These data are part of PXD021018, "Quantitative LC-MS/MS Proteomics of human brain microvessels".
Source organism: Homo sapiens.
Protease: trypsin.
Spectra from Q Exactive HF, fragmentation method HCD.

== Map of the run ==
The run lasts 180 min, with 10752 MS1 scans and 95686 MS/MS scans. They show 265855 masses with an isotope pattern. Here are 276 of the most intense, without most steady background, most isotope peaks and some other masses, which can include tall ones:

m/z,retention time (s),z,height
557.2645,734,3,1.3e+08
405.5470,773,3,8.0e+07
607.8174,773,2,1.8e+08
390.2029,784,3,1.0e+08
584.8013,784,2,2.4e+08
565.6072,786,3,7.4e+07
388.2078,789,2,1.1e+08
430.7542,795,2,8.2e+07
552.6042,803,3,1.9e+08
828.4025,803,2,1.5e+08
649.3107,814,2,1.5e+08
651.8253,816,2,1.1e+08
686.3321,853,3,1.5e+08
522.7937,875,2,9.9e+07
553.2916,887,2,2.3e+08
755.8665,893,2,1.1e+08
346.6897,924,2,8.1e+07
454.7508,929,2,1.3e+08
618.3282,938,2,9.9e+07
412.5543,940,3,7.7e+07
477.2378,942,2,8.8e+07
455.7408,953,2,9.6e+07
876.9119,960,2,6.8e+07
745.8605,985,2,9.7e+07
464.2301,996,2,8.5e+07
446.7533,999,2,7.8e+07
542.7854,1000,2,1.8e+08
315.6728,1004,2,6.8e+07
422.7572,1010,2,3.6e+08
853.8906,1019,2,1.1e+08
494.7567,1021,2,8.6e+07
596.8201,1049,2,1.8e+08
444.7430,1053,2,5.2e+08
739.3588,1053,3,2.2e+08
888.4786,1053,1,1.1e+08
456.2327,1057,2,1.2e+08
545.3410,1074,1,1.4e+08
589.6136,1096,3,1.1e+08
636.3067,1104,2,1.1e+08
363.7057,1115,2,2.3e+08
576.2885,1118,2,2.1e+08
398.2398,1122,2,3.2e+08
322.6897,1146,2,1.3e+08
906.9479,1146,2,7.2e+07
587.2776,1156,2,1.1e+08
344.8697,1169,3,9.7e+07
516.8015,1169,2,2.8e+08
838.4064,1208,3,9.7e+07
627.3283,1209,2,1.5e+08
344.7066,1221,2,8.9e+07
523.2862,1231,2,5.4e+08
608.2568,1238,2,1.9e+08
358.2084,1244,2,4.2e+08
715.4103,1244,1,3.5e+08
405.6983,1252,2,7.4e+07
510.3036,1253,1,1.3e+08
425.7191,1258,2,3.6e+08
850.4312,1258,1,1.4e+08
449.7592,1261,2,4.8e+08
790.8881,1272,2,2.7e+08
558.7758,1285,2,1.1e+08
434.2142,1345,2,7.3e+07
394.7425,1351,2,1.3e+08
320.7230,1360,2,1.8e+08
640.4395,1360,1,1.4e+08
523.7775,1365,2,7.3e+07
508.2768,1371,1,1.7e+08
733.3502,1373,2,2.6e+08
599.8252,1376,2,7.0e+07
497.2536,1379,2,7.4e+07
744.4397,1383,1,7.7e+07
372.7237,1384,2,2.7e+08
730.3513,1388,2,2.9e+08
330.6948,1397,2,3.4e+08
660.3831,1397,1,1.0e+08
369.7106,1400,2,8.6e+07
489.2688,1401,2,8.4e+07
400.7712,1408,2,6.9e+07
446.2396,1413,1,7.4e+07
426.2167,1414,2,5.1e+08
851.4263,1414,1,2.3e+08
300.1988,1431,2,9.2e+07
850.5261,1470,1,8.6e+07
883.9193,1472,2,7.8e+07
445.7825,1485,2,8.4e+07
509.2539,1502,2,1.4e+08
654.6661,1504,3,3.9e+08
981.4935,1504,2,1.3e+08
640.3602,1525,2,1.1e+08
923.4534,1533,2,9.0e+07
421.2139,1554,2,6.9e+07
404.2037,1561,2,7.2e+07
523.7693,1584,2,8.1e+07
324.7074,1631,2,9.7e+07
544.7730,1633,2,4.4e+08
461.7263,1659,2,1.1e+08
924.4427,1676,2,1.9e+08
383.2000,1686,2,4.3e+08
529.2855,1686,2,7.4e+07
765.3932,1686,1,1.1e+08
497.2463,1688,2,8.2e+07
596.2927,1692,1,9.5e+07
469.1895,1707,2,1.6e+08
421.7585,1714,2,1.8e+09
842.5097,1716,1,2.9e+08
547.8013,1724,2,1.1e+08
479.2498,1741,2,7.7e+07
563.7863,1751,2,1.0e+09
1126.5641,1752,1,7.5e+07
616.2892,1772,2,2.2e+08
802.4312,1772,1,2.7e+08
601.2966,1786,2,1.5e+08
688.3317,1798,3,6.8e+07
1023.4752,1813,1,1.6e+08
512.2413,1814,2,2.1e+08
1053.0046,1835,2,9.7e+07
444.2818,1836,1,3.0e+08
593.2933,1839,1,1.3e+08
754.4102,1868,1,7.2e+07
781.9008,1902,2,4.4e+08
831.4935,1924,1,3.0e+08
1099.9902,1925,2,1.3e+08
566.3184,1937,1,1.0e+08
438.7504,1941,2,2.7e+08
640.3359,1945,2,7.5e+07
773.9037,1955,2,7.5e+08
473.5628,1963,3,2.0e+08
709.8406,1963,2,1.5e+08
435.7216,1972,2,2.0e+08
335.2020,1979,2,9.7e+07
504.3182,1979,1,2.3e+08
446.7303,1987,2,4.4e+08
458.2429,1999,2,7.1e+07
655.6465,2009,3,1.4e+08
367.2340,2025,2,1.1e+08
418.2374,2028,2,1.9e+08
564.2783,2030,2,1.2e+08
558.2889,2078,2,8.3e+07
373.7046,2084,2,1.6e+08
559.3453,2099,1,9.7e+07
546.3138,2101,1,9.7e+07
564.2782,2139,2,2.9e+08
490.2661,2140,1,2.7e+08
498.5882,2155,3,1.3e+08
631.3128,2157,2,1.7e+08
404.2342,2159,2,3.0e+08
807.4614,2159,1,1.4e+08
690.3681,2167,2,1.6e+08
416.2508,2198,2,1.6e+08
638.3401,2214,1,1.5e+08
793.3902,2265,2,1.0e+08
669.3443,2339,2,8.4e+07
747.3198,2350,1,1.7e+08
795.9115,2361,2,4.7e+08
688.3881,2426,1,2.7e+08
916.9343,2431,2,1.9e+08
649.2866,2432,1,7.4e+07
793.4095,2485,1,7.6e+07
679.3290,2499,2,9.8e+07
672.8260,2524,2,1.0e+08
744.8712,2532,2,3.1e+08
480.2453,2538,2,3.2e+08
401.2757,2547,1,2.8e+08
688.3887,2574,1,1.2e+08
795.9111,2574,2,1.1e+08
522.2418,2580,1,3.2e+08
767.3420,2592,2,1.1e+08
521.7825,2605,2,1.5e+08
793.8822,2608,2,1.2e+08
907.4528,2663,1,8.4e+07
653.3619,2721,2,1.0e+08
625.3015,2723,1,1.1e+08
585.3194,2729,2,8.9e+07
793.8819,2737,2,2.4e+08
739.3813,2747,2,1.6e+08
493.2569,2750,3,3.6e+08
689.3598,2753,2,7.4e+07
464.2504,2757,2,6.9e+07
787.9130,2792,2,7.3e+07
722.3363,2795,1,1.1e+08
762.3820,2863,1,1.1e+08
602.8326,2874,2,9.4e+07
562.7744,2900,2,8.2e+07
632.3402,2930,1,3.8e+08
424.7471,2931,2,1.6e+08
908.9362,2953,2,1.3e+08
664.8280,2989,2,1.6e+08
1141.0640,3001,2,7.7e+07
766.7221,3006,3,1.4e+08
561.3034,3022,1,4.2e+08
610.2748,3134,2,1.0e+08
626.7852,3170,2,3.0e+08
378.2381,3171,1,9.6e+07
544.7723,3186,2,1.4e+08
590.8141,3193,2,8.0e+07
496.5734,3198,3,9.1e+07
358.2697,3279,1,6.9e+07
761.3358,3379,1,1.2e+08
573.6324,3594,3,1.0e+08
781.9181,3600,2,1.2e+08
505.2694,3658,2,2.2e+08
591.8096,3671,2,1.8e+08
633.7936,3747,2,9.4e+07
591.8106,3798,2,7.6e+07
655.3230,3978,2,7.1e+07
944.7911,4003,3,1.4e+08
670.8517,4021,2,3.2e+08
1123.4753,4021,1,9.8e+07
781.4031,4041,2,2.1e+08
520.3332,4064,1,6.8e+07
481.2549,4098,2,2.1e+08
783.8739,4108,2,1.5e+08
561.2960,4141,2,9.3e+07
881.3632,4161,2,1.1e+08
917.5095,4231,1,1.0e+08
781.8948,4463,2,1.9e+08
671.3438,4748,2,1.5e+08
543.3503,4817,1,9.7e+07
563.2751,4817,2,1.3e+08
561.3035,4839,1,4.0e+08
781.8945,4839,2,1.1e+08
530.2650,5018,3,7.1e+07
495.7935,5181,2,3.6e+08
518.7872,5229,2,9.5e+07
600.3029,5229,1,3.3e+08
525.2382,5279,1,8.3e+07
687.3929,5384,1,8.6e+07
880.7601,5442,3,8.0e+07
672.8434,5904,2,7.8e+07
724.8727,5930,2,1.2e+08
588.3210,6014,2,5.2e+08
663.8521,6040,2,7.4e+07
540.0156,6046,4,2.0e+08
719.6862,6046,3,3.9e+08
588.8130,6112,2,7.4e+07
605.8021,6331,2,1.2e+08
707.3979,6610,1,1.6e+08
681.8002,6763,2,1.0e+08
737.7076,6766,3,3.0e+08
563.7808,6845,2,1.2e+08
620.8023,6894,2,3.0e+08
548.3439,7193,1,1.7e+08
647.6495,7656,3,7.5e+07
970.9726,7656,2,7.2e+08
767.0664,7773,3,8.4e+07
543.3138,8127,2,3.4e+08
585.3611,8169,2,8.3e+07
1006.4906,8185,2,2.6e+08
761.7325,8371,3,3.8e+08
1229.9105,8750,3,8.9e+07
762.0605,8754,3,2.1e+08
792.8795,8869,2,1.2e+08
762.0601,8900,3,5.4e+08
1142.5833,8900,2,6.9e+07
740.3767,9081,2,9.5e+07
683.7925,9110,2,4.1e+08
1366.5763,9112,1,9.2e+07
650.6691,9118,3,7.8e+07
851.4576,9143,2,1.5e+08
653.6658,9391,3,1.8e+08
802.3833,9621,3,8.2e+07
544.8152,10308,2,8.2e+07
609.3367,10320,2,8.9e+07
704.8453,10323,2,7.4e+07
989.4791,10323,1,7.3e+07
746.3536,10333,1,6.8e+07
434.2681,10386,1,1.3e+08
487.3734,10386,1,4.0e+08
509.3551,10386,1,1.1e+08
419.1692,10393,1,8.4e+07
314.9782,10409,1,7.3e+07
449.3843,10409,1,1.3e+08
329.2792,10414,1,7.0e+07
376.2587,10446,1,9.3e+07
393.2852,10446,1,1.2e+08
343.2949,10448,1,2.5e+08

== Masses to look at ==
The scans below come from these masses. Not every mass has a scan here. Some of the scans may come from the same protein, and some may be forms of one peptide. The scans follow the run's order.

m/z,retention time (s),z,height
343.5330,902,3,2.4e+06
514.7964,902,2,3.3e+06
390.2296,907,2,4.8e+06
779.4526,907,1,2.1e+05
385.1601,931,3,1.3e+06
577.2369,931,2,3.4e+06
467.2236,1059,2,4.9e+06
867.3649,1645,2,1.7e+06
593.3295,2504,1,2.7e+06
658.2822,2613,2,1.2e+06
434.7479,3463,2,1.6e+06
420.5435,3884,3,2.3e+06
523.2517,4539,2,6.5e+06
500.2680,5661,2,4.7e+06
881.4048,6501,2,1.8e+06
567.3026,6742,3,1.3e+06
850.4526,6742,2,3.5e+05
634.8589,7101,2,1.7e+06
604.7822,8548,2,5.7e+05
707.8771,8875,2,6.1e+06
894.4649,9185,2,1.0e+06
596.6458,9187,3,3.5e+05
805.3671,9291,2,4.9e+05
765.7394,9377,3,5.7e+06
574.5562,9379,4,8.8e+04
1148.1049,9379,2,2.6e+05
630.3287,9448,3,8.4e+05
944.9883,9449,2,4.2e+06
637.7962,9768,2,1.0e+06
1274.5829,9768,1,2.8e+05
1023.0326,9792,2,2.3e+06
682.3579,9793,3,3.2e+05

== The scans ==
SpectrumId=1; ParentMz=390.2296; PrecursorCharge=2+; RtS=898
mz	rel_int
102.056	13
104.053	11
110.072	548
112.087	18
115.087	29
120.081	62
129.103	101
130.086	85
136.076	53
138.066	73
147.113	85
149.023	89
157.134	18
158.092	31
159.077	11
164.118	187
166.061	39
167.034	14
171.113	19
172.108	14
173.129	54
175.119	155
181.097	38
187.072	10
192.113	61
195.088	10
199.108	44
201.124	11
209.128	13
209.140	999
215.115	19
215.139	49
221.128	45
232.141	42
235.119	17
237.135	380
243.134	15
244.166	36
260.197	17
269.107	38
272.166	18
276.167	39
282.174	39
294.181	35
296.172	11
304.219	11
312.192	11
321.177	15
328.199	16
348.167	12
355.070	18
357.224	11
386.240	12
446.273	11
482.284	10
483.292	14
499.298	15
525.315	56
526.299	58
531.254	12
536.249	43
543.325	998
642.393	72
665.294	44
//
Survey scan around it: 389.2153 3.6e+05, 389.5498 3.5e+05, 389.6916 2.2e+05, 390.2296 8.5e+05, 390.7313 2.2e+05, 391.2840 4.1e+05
Leading candidate: HVPTLGR, 0.98
Ion assignments:
ion	m/z
imm H	110.072
imm R-NH3	112.087
y1-NH3	158.092
int(LG)	171.113
y1	175.119
int(PT-H2O)	181.097
int(PT)	199.108
a2	209.140
y2-NH3	215.115
int(TL)	215.139
y2	232.141
b2	237.135
y5²⁺	272.166
int(PTL-H2O)	294.181
int(PTL)	312.192
y3-NH3	328.199
y4	446.273
y5-H2O	525.315
y5-NH3	526.299
y5	543.325
y6	642.393

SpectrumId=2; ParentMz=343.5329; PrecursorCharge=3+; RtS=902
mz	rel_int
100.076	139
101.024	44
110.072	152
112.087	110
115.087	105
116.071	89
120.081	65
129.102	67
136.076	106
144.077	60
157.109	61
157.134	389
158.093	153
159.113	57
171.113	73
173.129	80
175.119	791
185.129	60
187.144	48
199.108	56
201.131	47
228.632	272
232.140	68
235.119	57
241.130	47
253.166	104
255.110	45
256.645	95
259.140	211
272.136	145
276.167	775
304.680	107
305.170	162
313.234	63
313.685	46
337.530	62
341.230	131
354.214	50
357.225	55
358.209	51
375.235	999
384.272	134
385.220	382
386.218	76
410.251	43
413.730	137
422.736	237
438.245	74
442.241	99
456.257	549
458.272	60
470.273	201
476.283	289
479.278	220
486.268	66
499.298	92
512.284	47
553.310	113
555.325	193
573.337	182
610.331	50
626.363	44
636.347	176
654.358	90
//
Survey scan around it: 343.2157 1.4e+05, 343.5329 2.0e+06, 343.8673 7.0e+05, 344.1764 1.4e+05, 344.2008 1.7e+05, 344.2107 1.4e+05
Leading candidate: ALRDPTVTR, 0.99
Ion assignments:
ion	m/z
imm R-NH3	112.087
y1-H2O	157.109
a2	157.134
y1-NH3	158.093
int(PT-CO)	171.113
y1	175.119
b2	185.129
int(PT)	199.108
b4²⁺	228.632
y2-NH3	259.140
int(RD)	272.136
y2	276.167
a3	313.234
precursor-H2O³⁺	337.530
b3	341.230
y3-H2O	357.225
y3-NH3	358.209
y3	375.235
int(LRD)	385.220
y7-H2O²⁺	413.730
y7²⁺	422.736
b4-H2O	438.245
b4	456.257
y4-H2O	458.272
y8-H2O²⁺	470.273
y4	476.283
y8²⁺	479.278
b5	553.310
y5-H2O	555.325
y5	573.337
a6	626.363
b6-H2O	636.347
b6	654.358

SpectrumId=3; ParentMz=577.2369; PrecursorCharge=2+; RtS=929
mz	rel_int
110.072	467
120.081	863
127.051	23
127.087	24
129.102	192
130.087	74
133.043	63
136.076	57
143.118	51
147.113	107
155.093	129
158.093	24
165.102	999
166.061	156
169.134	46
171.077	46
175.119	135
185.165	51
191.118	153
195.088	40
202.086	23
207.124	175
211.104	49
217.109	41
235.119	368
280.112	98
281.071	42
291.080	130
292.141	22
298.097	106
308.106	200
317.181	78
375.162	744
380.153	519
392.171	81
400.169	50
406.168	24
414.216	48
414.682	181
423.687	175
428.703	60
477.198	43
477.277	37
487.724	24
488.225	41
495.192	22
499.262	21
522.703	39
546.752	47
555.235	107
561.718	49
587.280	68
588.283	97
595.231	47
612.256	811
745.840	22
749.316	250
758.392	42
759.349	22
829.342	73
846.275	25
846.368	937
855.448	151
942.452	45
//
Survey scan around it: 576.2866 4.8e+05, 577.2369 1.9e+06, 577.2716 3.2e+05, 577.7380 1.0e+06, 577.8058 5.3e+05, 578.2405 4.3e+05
Leading candidate: FC(+57.02)PHGYGC(+57.02)R, 0.99
Ion assignments:
ion	m/z
imm H	110.072
imm F	120.081
imm C(cam)	133.043
imm Y	136.076
y1-NH3	158.093
y1	175.119
int(HG)	195.088
int(PH-CO)	207.124
int(PH)	235.119
a2	280.112
int(PHG)	292.141
b2	308.106
y6²⁺	375.162
y3	392.171
y7²⁺	423.687
y8-NH3²⁺	495.192
y4	555.235
y5-NH3	595.231
y5	612.256
y6	749.316
y7-NH3	829.342
y7	846.368

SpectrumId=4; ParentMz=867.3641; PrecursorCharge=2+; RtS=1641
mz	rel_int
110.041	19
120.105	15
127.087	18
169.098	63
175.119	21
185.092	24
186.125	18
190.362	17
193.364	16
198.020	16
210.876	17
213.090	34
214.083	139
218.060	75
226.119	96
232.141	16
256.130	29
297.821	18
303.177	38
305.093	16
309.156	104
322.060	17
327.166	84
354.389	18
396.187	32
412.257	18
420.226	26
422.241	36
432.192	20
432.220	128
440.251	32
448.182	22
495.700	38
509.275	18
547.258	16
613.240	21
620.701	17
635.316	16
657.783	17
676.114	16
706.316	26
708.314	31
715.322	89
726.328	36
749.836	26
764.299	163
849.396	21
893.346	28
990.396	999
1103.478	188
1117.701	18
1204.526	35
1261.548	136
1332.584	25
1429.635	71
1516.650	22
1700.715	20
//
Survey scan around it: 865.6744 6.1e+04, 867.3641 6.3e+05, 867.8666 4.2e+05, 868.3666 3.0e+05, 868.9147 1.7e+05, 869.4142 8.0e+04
Leading candidate: GC(+57.02)SPAGTLPEGC(+57.02)DEAGR, 0.99
Ion assignments:
ion	m/z
int(PA)	169.098
y1	175.119
int(SP)	185.092
b2	218.060
int(PAG)	226.119
y2	232.141
int(SPA)	256.130
y3	303.177
b3	305.093
int(PAGT)	327.166
y4	432.220
int(PAGTL)	440.251
y9²⁺	495.700
b7-H2O	613.240
y14-H2O²⁺	706.316
y14²⁺	715.322
b8-H2O	726.328
y15-H2O²⁺	749.836
y7	764.299
y8	893.346
y9	990.396
y10	1103.478
y11	1204.526
y12	1261.548
y13	1332.584
y14	1429.635

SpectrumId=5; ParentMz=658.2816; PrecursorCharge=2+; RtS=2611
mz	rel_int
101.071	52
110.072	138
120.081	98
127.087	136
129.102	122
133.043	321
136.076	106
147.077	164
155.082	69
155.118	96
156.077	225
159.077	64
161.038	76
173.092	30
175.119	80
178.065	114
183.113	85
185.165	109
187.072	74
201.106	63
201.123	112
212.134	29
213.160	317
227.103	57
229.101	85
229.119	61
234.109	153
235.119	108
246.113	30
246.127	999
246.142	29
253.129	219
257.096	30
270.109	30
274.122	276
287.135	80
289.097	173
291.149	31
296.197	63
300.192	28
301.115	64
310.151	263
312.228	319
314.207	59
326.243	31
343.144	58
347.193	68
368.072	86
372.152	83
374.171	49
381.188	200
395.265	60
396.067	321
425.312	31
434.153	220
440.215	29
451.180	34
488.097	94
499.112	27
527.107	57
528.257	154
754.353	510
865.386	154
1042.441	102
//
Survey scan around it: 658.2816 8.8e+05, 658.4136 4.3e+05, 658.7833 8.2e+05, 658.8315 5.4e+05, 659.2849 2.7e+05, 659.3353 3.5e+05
Leading candidate: C(+57.02)LC(+57.02)QPEFAGPH, 0.99
Ion assignments:
ion	m/z
imm Q	101.071
imm H	110.072
imm F	120.081
int(GP-CO)	127.087
a1	133.043
int(GP)	155.082
y1	156.077
int(PE)	227.103
y2-H2O	235.119
a2	246.127
y2	253.129
b2	274.122
int(C(+57.02)Q)	289.097
y3	310.151
int(PEF)	374.171
y4	381.188
b3	434.153
y5	528.257
y7	754.353
y8-NH3	865.386
y9	1042.441

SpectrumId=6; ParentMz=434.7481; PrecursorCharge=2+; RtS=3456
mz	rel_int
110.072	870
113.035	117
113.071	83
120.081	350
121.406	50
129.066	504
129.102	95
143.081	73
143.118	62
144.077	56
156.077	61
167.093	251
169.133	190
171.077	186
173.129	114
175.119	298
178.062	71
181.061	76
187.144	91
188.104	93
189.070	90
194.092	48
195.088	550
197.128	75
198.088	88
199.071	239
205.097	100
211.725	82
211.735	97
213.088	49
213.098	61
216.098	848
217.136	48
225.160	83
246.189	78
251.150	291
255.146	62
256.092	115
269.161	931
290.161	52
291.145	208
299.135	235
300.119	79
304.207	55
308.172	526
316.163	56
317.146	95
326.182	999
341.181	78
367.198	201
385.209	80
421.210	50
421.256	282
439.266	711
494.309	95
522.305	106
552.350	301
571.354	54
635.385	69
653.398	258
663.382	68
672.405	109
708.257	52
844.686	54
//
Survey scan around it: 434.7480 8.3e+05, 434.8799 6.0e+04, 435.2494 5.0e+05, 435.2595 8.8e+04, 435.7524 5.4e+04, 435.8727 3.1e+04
Leading candidate: TNTLLGHL, 0.99
Ion assignments:
ion	m/z
imm H	110.072
int(GH-CO)	167.093
a2	188.104
int(GH)	195.088
b2-H2O	198.088
b2-NH3	199.071
b2	216.098
y2-H2O	251.150
y2	269.161
b3-H2O	299.135
b3-NH3	300.119
y3-H2O	308.172
b3	317.146
y3	326.182
y4-H2O	421.256
y4	439.266
y5	552.350
y6-H2O	635.385
y6	653.398

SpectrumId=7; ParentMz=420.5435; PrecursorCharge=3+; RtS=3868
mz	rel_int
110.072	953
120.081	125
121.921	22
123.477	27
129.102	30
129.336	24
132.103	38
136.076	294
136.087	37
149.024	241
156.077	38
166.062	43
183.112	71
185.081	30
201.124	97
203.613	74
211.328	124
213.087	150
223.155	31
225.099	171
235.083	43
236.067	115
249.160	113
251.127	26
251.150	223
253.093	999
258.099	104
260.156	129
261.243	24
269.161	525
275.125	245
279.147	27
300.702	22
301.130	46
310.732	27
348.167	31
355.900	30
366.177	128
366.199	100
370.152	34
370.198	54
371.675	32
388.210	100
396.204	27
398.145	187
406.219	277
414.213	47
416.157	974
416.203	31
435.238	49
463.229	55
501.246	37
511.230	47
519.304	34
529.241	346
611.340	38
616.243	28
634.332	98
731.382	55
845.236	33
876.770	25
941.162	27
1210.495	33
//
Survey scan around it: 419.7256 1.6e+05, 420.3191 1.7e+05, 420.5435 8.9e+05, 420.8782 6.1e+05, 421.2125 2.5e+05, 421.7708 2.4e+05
Leading candidate: DHYLPDLHHL, 0.99
Ion assignments:
ion	m/z
imm H	110.072
y1	132.103
imm Y	136.076
y3²⁺	203.613
int(PD)	213.087
a2	225.099
b2-H2O	235.083
y2-H2O	251.150
b2	253.093
y4²⁺	260.156
y2	269.161
int(HH)	275.125
int(HY)	301.130
int(DLH)	366.177
y6²⁺	366.199
y3-H2O	388.210
b3-H2O	398.145
y3	406.219
int(HYL)	414.213
b3	416.157
int(PDLH)	463.229
a4	501.246
b4-H2O	511.230
y4	519.304
b4	529.241
y5	634.332
y6	731.382

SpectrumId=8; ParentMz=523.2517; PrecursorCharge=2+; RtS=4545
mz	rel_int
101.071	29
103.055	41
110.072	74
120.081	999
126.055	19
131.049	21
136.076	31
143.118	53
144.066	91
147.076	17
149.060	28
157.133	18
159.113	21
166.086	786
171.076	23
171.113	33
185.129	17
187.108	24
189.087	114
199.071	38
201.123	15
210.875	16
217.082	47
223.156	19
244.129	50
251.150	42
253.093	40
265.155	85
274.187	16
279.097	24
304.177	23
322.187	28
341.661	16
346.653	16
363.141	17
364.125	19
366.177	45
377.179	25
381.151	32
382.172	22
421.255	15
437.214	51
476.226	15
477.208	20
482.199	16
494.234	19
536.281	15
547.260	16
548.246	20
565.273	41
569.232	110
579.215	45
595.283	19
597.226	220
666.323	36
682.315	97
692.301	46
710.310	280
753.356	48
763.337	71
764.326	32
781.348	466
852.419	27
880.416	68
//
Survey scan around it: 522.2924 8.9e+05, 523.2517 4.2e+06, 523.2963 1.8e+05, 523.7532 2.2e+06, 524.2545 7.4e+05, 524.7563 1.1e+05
Leading candidate: DTQDHLAVF, 0.95
Ion assignments:
ion	m/z
imm Q	101.071
imm H	110.072
imm F	120.081
int(AV-CO)	143.118
int(LA-CO)	157.133
y1	166.086
int(AV)	171.113
int(LA)	185.129
a2	189.087
b2-H2O	199.071
b2	217.082
int(HL-CO)	223.156
int(HL)	251.150
int(DH)	253.093
y2	265.155
int(HLA)	322.187
b6-H2O²⁺	346.653
int(DHL)	366.177
int(QDH)	381.151
b7-H2O²⁺	382.172
int(HLAV)	421.255
int(DHLA)	437.214
int(TQDH)	482.199
int(QDHL)	494.234
a5	569.232
b5-H2O	579.215
b5	597.226
a6	682.315
b6-H2O	692.301
b6	710.310
a7	753.356
b7-H2O	763.337
b7-NH3	764.326
b7	781.348
a8	852.419
b8	880.416

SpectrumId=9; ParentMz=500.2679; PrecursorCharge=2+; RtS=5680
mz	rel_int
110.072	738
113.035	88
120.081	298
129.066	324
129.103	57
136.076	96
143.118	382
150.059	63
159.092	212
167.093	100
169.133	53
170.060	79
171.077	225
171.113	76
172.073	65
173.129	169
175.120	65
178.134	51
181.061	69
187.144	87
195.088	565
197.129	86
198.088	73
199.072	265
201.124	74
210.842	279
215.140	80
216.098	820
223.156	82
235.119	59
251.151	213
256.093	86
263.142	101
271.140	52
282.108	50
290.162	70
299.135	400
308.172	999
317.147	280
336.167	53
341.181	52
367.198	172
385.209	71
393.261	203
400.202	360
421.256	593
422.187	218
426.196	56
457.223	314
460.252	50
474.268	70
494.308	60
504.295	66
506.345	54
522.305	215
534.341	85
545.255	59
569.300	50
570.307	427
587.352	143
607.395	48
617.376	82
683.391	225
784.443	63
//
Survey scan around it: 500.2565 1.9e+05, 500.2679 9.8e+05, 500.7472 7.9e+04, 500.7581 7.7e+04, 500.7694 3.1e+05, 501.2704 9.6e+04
Compared with scan 6, this peptide measures about 131.04 Da heavier. The peaks in common include scan 6's b2 and b3. Moved by the same mass: that scan's y2 to 400.202 (y3 here), y3 to 457.223 (y4 here), y4 to 570.307 (y5 here), y5 to 683.391 (y6 here), y6 to 784.443 (y7 here).
Leading candidate: TNTLLGHLM, 0.99
Ion assignments:
ion	m/z
imm H	110.072
y1	150.059
b2-H2O	198.088
b2-NH3	199.072
b2	216.098
y2	263.142
b3-H2O	299.135
int(LGH)	308.172
b3	317.147
y3	400.202
int(LLGH)	421.256
y4	457.223
y5	570.307
y6	683.391
y7	784.443

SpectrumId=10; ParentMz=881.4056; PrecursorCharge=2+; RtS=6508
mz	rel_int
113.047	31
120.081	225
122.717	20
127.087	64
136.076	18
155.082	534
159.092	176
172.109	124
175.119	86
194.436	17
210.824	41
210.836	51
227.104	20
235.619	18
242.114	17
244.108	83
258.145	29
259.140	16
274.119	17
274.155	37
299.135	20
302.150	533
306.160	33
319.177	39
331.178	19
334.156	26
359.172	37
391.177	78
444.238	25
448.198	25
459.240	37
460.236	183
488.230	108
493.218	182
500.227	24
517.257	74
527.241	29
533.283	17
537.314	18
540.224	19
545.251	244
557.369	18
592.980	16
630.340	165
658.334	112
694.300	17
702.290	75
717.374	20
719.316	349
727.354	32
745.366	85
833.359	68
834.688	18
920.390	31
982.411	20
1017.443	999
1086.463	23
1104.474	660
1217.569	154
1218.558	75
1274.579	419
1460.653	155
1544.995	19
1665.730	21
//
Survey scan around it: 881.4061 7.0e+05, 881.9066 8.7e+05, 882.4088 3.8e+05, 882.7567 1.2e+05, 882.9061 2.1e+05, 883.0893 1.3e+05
Leading candidate: PGFWGLSPSNPEGC(+57.02)TR, 0.99
Ion assignments:
ion	m/z
imm F	120.081
a2	127.087
b2	155.082
imm W	159.092
y1	175.119
int(PE)	227.104
int(WG)	244.108
int(GLS)	258.145
y2-NH3	259.140
a3	274.155
int(PSN)	299.135
b3	302.150
int(FW-CO)	306.160
int(FW)	334.156
int(GFW)	391.177
int(GFWG)	448.198
a4	460.236
b4	488.230
y4	493.218
a5	517.257
b5-H2O	527.241
b5	545.251
a6	630.340
b6	658.334
y6-NH3	702.290
a7	717.374
y6	719.316
b7-H2O	727.354
b7	745.366
y7	833.359
y8	920.390
y9	1017.443
y10-H2O	1086.463
y10	1104.474
y11	1217.569
y12	1274.579
y13	1460.653

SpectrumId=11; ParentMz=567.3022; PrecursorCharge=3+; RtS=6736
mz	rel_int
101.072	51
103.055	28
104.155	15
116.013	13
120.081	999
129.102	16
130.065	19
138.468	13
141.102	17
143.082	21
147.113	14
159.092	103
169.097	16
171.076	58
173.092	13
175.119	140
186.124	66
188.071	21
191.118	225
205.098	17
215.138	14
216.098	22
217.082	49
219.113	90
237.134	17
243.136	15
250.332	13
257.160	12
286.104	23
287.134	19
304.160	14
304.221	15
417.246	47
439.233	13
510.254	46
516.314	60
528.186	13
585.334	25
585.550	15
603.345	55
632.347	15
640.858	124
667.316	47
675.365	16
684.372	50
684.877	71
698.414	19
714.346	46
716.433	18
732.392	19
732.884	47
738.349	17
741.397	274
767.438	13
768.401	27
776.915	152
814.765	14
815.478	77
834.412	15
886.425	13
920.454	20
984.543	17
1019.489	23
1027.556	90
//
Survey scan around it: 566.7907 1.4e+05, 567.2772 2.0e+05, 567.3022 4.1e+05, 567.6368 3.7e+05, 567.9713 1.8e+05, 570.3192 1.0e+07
Leading candidate: FANSPRPDLWVLER, 0.99
Ion assignments:
ion	m/z
imm F	120.081
imm W	159.092
y1	175.119
a2	191.118
int(LE-CO)	215.138
b2	219.113
int(LE)	243.136
y2-NH3	287.134
y2	304.160
y3	417.246
y4	516.314
y10-NH3²⁺	632.347
y10²⁺	640.858
y11-H2O²⁺	675.365
y11²⁺	684.372
y11²⁺ iso1	684.877
y12-H2O²⁺	732.392
y12-NH3²⁺	732.884
y12²⁺	741.397
y13-NH3²⁺	768.401
y13²⁺	776.915
y6	815.478
y8	1027.556

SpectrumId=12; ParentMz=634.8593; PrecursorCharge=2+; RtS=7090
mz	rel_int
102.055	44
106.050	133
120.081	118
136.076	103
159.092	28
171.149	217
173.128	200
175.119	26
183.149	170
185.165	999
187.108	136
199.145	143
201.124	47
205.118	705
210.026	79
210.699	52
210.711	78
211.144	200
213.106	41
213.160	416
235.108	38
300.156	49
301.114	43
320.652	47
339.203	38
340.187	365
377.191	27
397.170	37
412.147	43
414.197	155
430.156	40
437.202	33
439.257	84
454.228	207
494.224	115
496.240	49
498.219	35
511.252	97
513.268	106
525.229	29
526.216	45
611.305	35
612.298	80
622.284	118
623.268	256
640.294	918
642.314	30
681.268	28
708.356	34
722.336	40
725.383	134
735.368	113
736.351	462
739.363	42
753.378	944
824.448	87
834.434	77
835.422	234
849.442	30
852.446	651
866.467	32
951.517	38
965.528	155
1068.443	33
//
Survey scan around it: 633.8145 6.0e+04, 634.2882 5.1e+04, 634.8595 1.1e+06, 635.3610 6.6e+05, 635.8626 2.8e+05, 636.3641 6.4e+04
Leading candidate: IVPLENGEIVVS, 0.80
Ion assignments:
ion	m/z
imm E	102.055
y1	106.050
a2	185.165
y2-H2O	187.108
y2	205.118
b2	213.160
int(GEI)	300.156
int(ENG)	301.114
int(PLE)	340.187
int(LENG)	414.197
int(ENGE)	430.156
int(VPLE)	439.257
int(PLEN)	454.228
int(PLENG)	511.252
int(PLENGE)	640.294
a8	824.448
b8-H2O	834.434
b8-NH3	835.422
b8	852.446
b9	965.528

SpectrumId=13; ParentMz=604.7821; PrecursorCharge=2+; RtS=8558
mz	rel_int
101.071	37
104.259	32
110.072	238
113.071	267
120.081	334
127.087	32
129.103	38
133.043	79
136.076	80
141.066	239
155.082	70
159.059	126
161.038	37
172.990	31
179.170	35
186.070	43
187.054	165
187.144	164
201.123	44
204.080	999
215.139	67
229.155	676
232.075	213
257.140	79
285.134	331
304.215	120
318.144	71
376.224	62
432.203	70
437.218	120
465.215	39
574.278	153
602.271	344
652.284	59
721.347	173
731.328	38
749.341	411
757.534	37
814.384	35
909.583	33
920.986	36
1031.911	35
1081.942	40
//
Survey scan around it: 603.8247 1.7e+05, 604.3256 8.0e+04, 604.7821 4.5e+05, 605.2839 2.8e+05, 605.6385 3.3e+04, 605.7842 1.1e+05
Leading candidate: unidentified

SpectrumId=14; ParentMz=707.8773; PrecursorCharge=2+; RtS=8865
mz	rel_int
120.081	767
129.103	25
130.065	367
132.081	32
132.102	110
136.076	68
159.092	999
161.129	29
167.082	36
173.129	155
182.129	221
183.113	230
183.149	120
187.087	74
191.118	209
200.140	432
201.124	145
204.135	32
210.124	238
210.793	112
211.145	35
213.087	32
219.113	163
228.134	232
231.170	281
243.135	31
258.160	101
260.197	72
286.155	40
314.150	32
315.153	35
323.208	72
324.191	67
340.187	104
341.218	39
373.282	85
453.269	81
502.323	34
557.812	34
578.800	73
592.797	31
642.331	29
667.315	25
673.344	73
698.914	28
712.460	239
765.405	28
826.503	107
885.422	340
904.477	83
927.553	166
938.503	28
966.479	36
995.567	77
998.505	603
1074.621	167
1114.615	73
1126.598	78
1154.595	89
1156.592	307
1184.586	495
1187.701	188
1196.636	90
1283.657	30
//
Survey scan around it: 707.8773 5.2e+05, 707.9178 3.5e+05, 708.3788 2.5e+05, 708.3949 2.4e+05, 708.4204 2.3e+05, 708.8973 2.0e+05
Compared with scan 11, the neutral mass is about 285.14 Da lighter. Recurring here: that scan's b2. Moved by the same mass: that scan's y3 to 132.102 (y1 here), y4 to 231.170 (y2 here).
Leading candidate: FANSPRPDLWVL, 0.99
Ion assignments:
ion	m/z
imm F	120.081
y1	132.102
imm W	159.092
a2	191.118
int(PD)	213.087
b2	219.113
y2	231.170
int(WV-CO)	258.160
int(WV)	286.155
b10²⁺	592.797
b11²⁺	642.331
b6	673.344
int(PRPDLW)	765.405
b8	885.422
y8	995.567
b9	998.505
a10	1156.592
b10	1184.586
y10	1196.636
b11	1283.657

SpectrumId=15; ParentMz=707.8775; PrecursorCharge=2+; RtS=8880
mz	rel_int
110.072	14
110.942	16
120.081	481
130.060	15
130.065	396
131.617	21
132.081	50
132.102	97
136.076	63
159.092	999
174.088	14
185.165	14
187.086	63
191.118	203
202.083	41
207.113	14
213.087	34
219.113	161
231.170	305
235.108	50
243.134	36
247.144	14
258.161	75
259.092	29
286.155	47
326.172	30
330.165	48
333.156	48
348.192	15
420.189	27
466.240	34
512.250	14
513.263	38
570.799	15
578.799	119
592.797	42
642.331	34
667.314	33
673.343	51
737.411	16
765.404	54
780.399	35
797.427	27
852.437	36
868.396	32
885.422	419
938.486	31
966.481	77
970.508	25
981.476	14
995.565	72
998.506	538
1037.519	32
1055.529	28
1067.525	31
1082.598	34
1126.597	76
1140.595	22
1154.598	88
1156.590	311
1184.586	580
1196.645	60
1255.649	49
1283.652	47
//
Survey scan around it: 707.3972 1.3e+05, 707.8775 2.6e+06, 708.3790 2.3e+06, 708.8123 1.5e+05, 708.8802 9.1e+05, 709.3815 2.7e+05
Same precursor as scan 14 and at about the same time. Shared peaks include that scan's b10, b10²⁺, b11, b11²⁺, y1, y2, y8 and y10.
Leading candidate: FANSPRPDLWVL, 0.99
Ion assignments:
ion	m/z
imm F	120.081
y1	132.102
imm W	159.092
int(NS-CO)	174.088
a2	191.118
int(NS)	202.083
int(PD)	213.087
b2	219.113
y2	231.170
int(WV-CO)	258.161
int(WV)	286.155
int(PDL)	326.172
b3	333.156
b4	420.189
int(PRPD)	466.240
int(PDLW)	512.250
b10²⁺	592.797
b11²⁺	642.331
b6	673.343
int(PRPDLW)	765.404
b8-NH3	868.396
b8	885.422
a9	970.508
b9-NH3	981.476
y8	995.565
b9	998.506
y9	1082.598
a10	1156.590
b10	1184.586
y10	1196.645
b11	1283.652

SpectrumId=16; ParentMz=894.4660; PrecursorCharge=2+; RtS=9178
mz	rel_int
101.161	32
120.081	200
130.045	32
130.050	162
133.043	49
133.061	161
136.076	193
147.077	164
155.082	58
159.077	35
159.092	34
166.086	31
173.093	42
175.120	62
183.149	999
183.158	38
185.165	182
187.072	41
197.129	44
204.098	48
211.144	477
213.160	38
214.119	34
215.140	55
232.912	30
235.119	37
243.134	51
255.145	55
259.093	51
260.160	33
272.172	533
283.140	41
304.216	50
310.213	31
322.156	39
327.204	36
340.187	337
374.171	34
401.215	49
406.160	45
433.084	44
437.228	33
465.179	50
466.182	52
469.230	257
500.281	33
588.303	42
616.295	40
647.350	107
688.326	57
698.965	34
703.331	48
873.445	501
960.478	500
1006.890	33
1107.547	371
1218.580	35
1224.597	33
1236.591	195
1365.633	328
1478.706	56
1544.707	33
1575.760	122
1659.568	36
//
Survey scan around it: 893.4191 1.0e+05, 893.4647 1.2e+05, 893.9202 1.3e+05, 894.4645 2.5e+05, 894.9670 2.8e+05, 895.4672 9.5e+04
Leading candidate: LVPIEEFSPEFVEPR, 0.99
Ion assignments:
ion	m/z
imm F	120.081
y1	175.120
int(PI-CO)	183.149
a2	185.165
int(VP)	197.129
int(PI)	211.144
b2	213.160
int(IE-CO)	215.140
int(IE)	243.134
y2-NH3	255.145
int(EE)	259.093
y2	272.172
b3	310.213
int(PIE)	340.187
int(PEF)	374.171
y3	401.215
int(EEF)	406.160
y7²⁺	437.228
int(PIEE)	469.230
y4	500.281
int(PIEEF)	616.295
y5	647.350
int(PIEEFS)	703.331
y7	873.445
y8	960.478
y9	1107.547
y10-H2O	1218.580
y10	1236.591
y11	1365.633
y12	1478.706
y13	1575.760

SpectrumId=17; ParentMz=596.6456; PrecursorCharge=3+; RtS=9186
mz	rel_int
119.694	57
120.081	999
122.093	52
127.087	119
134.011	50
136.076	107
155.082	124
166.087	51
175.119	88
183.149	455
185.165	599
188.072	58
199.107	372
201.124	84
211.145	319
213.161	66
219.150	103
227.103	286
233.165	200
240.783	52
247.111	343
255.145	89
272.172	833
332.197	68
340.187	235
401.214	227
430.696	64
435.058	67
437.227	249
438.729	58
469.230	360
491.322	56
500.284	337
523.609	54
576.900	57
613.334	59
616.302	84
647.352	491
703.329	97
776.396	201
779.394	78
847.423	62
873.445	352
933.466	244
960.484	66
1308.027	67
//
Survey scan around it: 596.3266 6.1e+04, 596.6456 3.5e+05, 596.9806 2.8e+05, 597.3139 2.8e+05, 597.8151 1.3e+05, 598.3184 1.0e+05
Same neutral mass as scan 16, in a different charge state and at about the same time. Recurring here: that scan's y1, y2, y3, y4, y5, y7, y7²⁺ and y8.
Leading candidate: LVPIEEFSPEFVEPR, 0.99
Ion assignments:
ion	m/z
imm F	120.081
y1	175.119
int(PI-CO)	183.149
a2	185.165
int(PE-CO)	199.107
int(PI)	211.145
b2	213.161
int(PE)	227.103
y2-NH3	255.145
y2	272.172
int(PIE)	340.187
y3	401.214
y7²⁺	437.227
int(PIEE)	469.230
y4	500.284
int(PIEEF)	616.302
y5	647.352
int(PIEEFS)	703.329
y6	776.396
y7	873.445
y8	960.484

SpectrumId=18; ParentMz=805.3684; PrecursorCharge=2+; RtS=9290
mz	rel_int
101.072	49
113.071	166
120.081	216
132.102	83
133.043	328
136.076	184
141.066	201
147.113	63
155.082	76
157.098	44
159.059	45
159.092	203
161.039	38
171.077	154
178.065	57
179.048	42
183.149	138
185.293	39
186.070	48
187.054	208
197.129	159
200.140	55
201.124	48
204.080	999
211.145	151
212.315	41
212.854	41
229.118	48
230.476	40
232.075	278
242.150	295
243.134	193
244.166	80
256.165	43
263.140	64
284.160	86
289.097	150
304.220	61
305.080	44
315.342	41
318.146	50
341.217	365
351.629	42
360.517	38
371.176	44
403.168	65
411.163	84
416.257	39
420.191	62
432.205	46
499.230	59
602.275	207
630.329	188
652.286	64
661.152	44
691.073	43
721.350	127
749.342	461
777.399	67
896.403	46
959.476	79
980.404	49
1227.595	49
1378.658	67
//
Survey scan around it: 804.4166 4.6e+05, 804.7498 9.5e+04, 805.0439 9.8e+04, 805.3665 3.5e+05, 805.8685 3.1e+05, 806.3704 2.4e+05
Leading candidate: C(+57.02)APGYFHFPLC(+57.02)QL, 0.70
Ion assignments:
ion	m/z
imm Q	101.072
imm F	120.081
y1	132.102
a1	133.043
imm Y	136.076
a2	204.080
b2	232.075
y2-H2O	242.150
y2-NH3	243.134
int(PGY)	318.146
int(PLC(+57.02))	371.176
y3-NH3	403.168
y3	420.191
int(FHF)	432.205
int(PLC(+57.02)Q)	499.230
int(PGYFH)	602.275
y5	630.329
int(PGYFHF)	749.342
y6	777.399
b8	980.404
y11	1378.658

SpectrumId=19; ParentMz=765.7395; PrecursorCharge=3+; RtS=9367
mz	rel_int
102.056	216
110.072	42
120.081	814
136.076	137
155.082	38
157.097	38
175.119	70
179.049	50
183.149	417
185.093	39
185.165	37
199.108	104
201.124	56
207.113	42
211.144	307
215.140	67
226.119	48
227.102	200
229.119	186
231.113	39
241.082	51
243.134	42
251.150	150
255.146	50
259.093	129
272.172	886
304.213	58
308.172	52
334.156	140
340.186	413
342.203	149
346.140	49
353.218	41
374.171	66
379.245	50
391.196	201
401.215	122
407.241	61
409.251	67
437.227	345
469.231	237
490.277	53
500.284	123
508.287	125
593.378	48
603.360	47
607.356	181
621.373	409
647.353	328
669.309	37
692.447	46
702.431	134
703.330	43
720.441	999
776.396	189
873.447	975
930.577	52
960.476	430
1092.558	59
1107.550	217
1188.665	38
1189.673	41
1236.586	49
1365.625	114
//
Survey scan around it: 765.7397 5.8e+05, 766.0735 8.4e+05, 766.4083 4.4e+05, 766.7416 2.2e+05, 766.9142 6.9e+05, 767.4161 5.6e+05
Relative to scan 16, the neutral mass is about 507.28 Da heavier. Shared peaks include scan 16's y4, y5, y7, y7²⁺, y8, y9, y10 and y11. Shifted by that mass: scan 16's b2 to 720.441 (b7 here).
Leading candidate: LHGVTLVPIEEFSPEFVEPR, 0.99
Ion assignments:
ion	m/z
imm E	102.056
imm H	110.072
imm F	120.081
int(GV)	157.097
y1	175.119
int(PI-CO)	183.149
int(SP)	185.093
int(PE-CO)	199.108
int(VT)	201.124
int(PI)	211.144
int(TL)	215.140
int(PE)	227.102
int(VE)	229.119
int(EE-H2O)	241.082
int(IE)	243.134
b2	251.150
y2-NH3	255.146
int(EE)	259.093
y2	272.172
b3	308.172
int(PIE)	340.186
int(PEF)	374.171
a4	379.245
y3	401.215
b4	407.241
b8²⁺	409.251
y7²⁺	437.227
int(PIEE)	469.231
b5-H2O	490.277
y4	500.284
b5	508.287
a6	593.378
b6-H2O	603.360
b6	621.373
y5	647.353
a7	692.447
b7-H2O	702.431
int(PIEEFS)	703.330
b7	720.441
y6	776.396
y7	873.447
b9	930.577
y8	960.476
y9	1107.550
b11	1188.665
b11 iso1	1189.673
y10	1236.586
y11	1365.625

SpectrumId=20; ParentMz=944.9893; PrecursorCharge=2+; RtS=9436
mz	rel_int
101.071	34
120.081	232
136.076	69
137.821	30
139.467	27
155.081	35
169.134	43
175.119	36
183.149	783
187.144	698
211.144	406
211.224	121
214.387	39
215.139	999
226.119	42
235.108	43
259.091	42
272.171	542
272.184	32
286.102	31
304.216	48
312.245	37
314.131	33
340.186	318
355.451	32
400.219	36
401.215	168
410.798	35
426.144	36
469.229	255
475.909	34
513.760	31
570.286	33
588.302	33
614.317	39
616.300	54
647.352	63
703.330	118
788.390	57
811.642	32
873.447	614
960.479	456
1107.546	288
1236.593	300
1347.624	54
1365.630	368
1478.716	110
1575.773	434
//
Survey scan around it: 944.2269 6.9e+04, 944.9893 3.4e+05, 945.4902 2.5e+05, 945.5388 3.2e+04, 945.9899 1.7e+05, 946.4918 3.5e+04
Against scan 16, this peptide measures about 101.05 Da heavier. Recurring here: scan 16's y5, y7, y8, y9, y10, y11, y12 and y13.
Leading candidate: TLVPIEEFSPEFVEPR, 0.99
Ion assignments:
ion	m/z
imm F	120.081
y1	175.119
int(PI-CO)	183.149
a2	187.144
int(PI)	211.144
b2	215.139
int(FS)	235.108
int(EE)	259.091
y2	272.171
int(PIE)	340.186
y3	401.215
int(PIEE)	469.229
int(PIEEF)	616.300
y5	647.352
int(PIEEFS)	703.330
y13²⁺	788.390
y7	873.447
y8	960.479
y9	1107.546
y10	1236.593
y11-H2O	1347.624
y11	1365.630
y12	1478.716
y13	1575.773

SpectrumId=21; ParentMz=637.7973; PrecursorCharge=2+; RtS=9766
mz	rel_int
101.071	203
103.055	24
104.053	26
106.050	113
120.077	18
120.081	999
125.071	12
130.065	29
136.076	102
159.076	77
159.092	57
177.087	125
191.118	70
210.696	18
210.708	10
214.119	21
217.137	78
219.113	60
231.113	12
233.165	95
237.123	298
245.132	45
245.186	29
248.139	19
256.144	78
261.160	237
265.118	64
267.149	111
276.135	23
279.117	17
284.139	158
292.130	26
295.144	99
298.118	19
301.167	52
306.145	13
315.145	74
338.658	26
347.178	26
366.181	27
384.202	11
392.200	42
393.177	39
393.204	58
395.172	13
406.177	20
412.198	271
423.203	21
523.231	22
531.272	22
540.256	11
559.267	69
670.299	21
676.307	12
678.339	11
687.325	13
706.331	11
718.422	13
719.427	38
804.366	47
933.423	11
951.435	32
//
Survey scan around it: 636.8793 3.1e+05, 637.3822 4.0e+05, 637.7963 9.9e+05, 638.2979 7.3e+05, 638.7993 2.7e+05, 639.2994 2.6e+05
Leading candidate: TYQPWQFFAS, 0.99
Ion assignments:
ion	m/z
imm Q	101.071
y1	106.050
imm F	120.081
imm Y	136.076
y2-H2O	159.076
imm W	159.092
y2	177.087
int(FA-CO)	191.118
int(FA)	219.113
a2	237.123
int(QF-CO)	248.139
int(PW-CO)	256.144
b2	265.118
int(FF-CO)	267.149
int(QF)	276.135
int(PW)	284.139
int(YQ)	292.130
int(FF)	295.144
y3-H2O	306.145
int(WQ)	315.145
int(FFA)	366.181
b3	393.177
int(QPW)	412.198
int(QFF)	423.203
int(QPWQ)	540.256
int(PWQF)	559.267
b5	676.307
int(PWQFF)	706.331
b6	804.366
b7-H2O	933.423
b7	951.435

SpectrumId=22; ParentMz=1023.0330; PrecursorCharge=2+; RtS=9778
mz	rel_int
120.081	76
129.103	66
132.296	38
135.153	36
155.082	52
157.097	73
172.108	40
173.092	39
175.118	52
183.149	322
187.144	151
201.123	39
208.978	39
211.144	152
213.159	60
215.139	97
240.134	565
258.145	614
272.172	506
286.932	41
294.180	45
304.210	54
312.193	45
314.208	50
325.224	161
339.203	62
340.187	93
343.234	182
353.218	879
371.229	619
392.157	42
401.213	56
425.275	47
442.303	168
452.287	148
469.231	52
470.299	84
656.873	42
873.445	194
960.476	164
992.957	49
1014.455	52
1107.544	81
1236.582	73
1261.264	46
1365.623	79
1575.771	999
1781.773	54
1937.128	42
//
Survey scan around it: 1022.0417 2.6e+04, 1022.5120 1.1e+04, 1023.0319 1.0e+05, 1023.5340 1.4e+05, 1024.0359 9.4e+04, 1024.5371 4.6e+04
Relative to scan 20, the neutral mass is about 156.09 Da heavier. Recurring here: that scan's y2, y3, y7, y8, y9, y10, y11 and y13. Shifted by that mass: scan 20's b2 to 371.229 (b4 here).
Leading candidate: GVTLVPIEEFSPEFVEPR, 0.99
Ion assignments:
ion	m/z
imm F	120.081
a2	129.103
b2	157.097
y1	175.118
int(PI-CO)	183.149
int(TL-CO)	187.144
int(VT)	201.123
int(PI)	211.144
int(LV)	213.159
int(TL)	215.139
b3-H2O	240.134
b3	258.145
y2	272.172
int(VTL)	314.208
int(PIE)	340.187
a4	343.234
b4-H2O	353.218
b4	371.229
y3	401.213
a5	442.303
b5-H2O	452.287
int(PIEE)	469.231
b5	470.299
y7	873.445
y8	960.476
y9	1107.544
y10	1236.582
y11	1365.623
y13	1575.771

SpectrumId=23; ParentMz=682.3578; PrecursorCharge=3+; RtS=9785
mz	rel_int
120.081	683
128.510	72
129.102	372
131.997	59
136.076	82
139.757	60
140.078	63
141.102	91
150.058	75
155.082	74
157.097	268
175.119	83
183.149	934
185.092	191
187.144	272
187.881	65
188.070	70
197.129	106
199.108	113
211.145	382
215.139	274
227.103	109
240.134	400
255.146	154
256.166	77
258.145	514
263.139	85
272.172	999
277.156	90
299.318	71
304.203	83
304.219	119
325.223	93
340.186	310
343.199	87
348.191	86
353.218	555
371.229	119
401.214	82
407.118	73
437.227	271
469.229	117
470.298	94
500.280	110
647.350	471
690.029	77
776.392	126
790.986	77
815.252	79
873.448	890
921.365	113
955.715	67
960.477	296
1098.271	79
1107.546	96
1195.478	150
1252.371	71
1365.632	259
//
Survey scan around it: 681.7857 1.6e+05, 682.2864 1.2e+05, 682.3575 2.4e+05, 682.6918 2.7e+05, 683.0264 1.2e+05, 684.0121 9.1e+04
Same neutral mass as scan 22, at another charge and at about the same time. Shared peaks include scan 22's b5, y1, y2, y3, y7, y8, y9 and y11.
Leading candidate: GVTLVPIEEFSPEFVEPR, 0.99
Ion assignments:
ion	m/z
imm F	120.081
a2	129.102
b2	157.097
y1	175.119
int(PI-CO)	183.149
int(SP)	185.092
int(TL-CO)	187.144
int(VP)	197.129
int(PE-CO)	199.108
int(PI)	211.145
int(TL)	215.139
int(PE)	227.103
b3-H2O	240.134
y2-NH3	255.146
b3	258.145
y2	272.172
int(PIE)	340.186
b4-H2O	353.218
b4	371.229
y3	401.214
y7²⁺	437.227
int(PIEE)	469.229
b5	470.298
y4	500.280
y5	647.350
y6	776.392
y7	873.448
y8	960.477
y9	1107.546
y11	1365.632

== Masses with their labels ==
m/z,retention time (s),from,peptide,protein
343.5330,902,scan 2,ALRDPTVTR,LAMA5
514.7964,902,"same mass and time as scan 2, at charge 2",ALRDPTVTR,LAMA5
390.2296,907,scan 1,HVPTLGR,LAMA5
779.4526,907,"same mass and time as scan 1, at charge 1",HVPTLGR,LAMA5
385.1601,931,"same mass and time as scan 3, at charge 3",FC(+57.02)PHGYGC(+57.02)R,LAMA5
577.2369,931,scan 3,FC(+57.02)PHGYGC(+57.02)R,LAMA5
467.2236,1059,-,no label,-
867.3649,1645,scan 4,GC(+57.02)SPAGTLPEGC(+57.02)DEAGR,LAMA5
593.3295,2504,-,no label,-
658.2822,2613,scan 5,C(+57.02)LC(+57.02)QPEFAGPH,LAMA5
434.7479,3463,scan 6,TNTLLGHL,LAMA5 (or a close relative)
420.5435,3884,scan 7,DHYLPDLHHL,LAMA5
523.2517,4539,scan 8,DTQDHLAVF,LAMA5
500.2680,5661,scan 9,TNTLLGHLM,LAMA5
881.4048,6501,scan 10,PGFWGLSPSNPEGC(+57.02)TR,LAMA5
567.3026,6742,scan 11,FANSPRPDLWVLER,LAMA5 (or a close relative)
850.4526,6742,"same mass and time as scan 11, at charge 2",FANSPRPDLWVLER,LAMA5 (or a close relative)
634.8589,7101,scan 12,IVPLENGEIVVS (uncertain),"LAMA5, if the peptide is right"
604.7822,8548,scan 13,no label,-
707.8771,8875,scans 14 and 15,FANSPRPDLWVL,LAMA5 (or a close relative)
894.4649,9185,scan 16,LVPIEEFSPEFVEPR,LAMA5
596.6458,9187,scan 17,LVPIEEFSPEFVEPR,LAMA5
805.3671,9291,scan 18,C(+57.02)APGYFHFPLC(+57.02)QL (uncertain),"LAMA5, if the peptide is right"
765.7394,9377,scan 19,LHGVTLVPIEEFSPEFVEPR,LAMA5
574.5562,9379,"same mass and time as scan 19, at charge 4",LHGVTLVPIEEFSPEFVEPR,LAMA5
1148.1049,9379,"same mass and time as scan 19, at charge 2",LHGVTLVPIEEFSPEFVEPR,LAMA5
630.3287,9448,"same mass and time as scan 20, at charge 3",TLVPIEEFSPEFVEPR,LAMA5
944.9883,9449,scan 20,TLVPIEEFSPEFVEPR,LAMA5
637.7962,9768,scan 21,TYQPWQFFAS,LAMA5
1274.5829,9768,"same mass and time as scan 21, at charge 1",TYQPWQFFAS,LAMA5
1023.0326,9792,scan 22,GVTLVPIEEFSPEFVEPR,LAMA5
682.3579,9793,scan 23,GVTLVPIEEFSPEFVEPR,LAMA5

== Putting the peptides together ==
- Scans 1, 2, 3, 4, 5, 6, 7, 8, 9, 10, 11, 14, 15, 16, 17, 19, 20, 21, 22 and 23: 17 peptides of Laminin subunit alpha-5 (LAMA5, O15230). These scans cover residues 161-174, 181-190, 266-274, 277-285, 588-615, 760-775, 865-874, 1157-1165, 1184-1203, 1292-1298 and 1333-1341 of its 3695 residues. 3 of the peptides could also come from a close relative. Scans 12 and 18 may belong here too.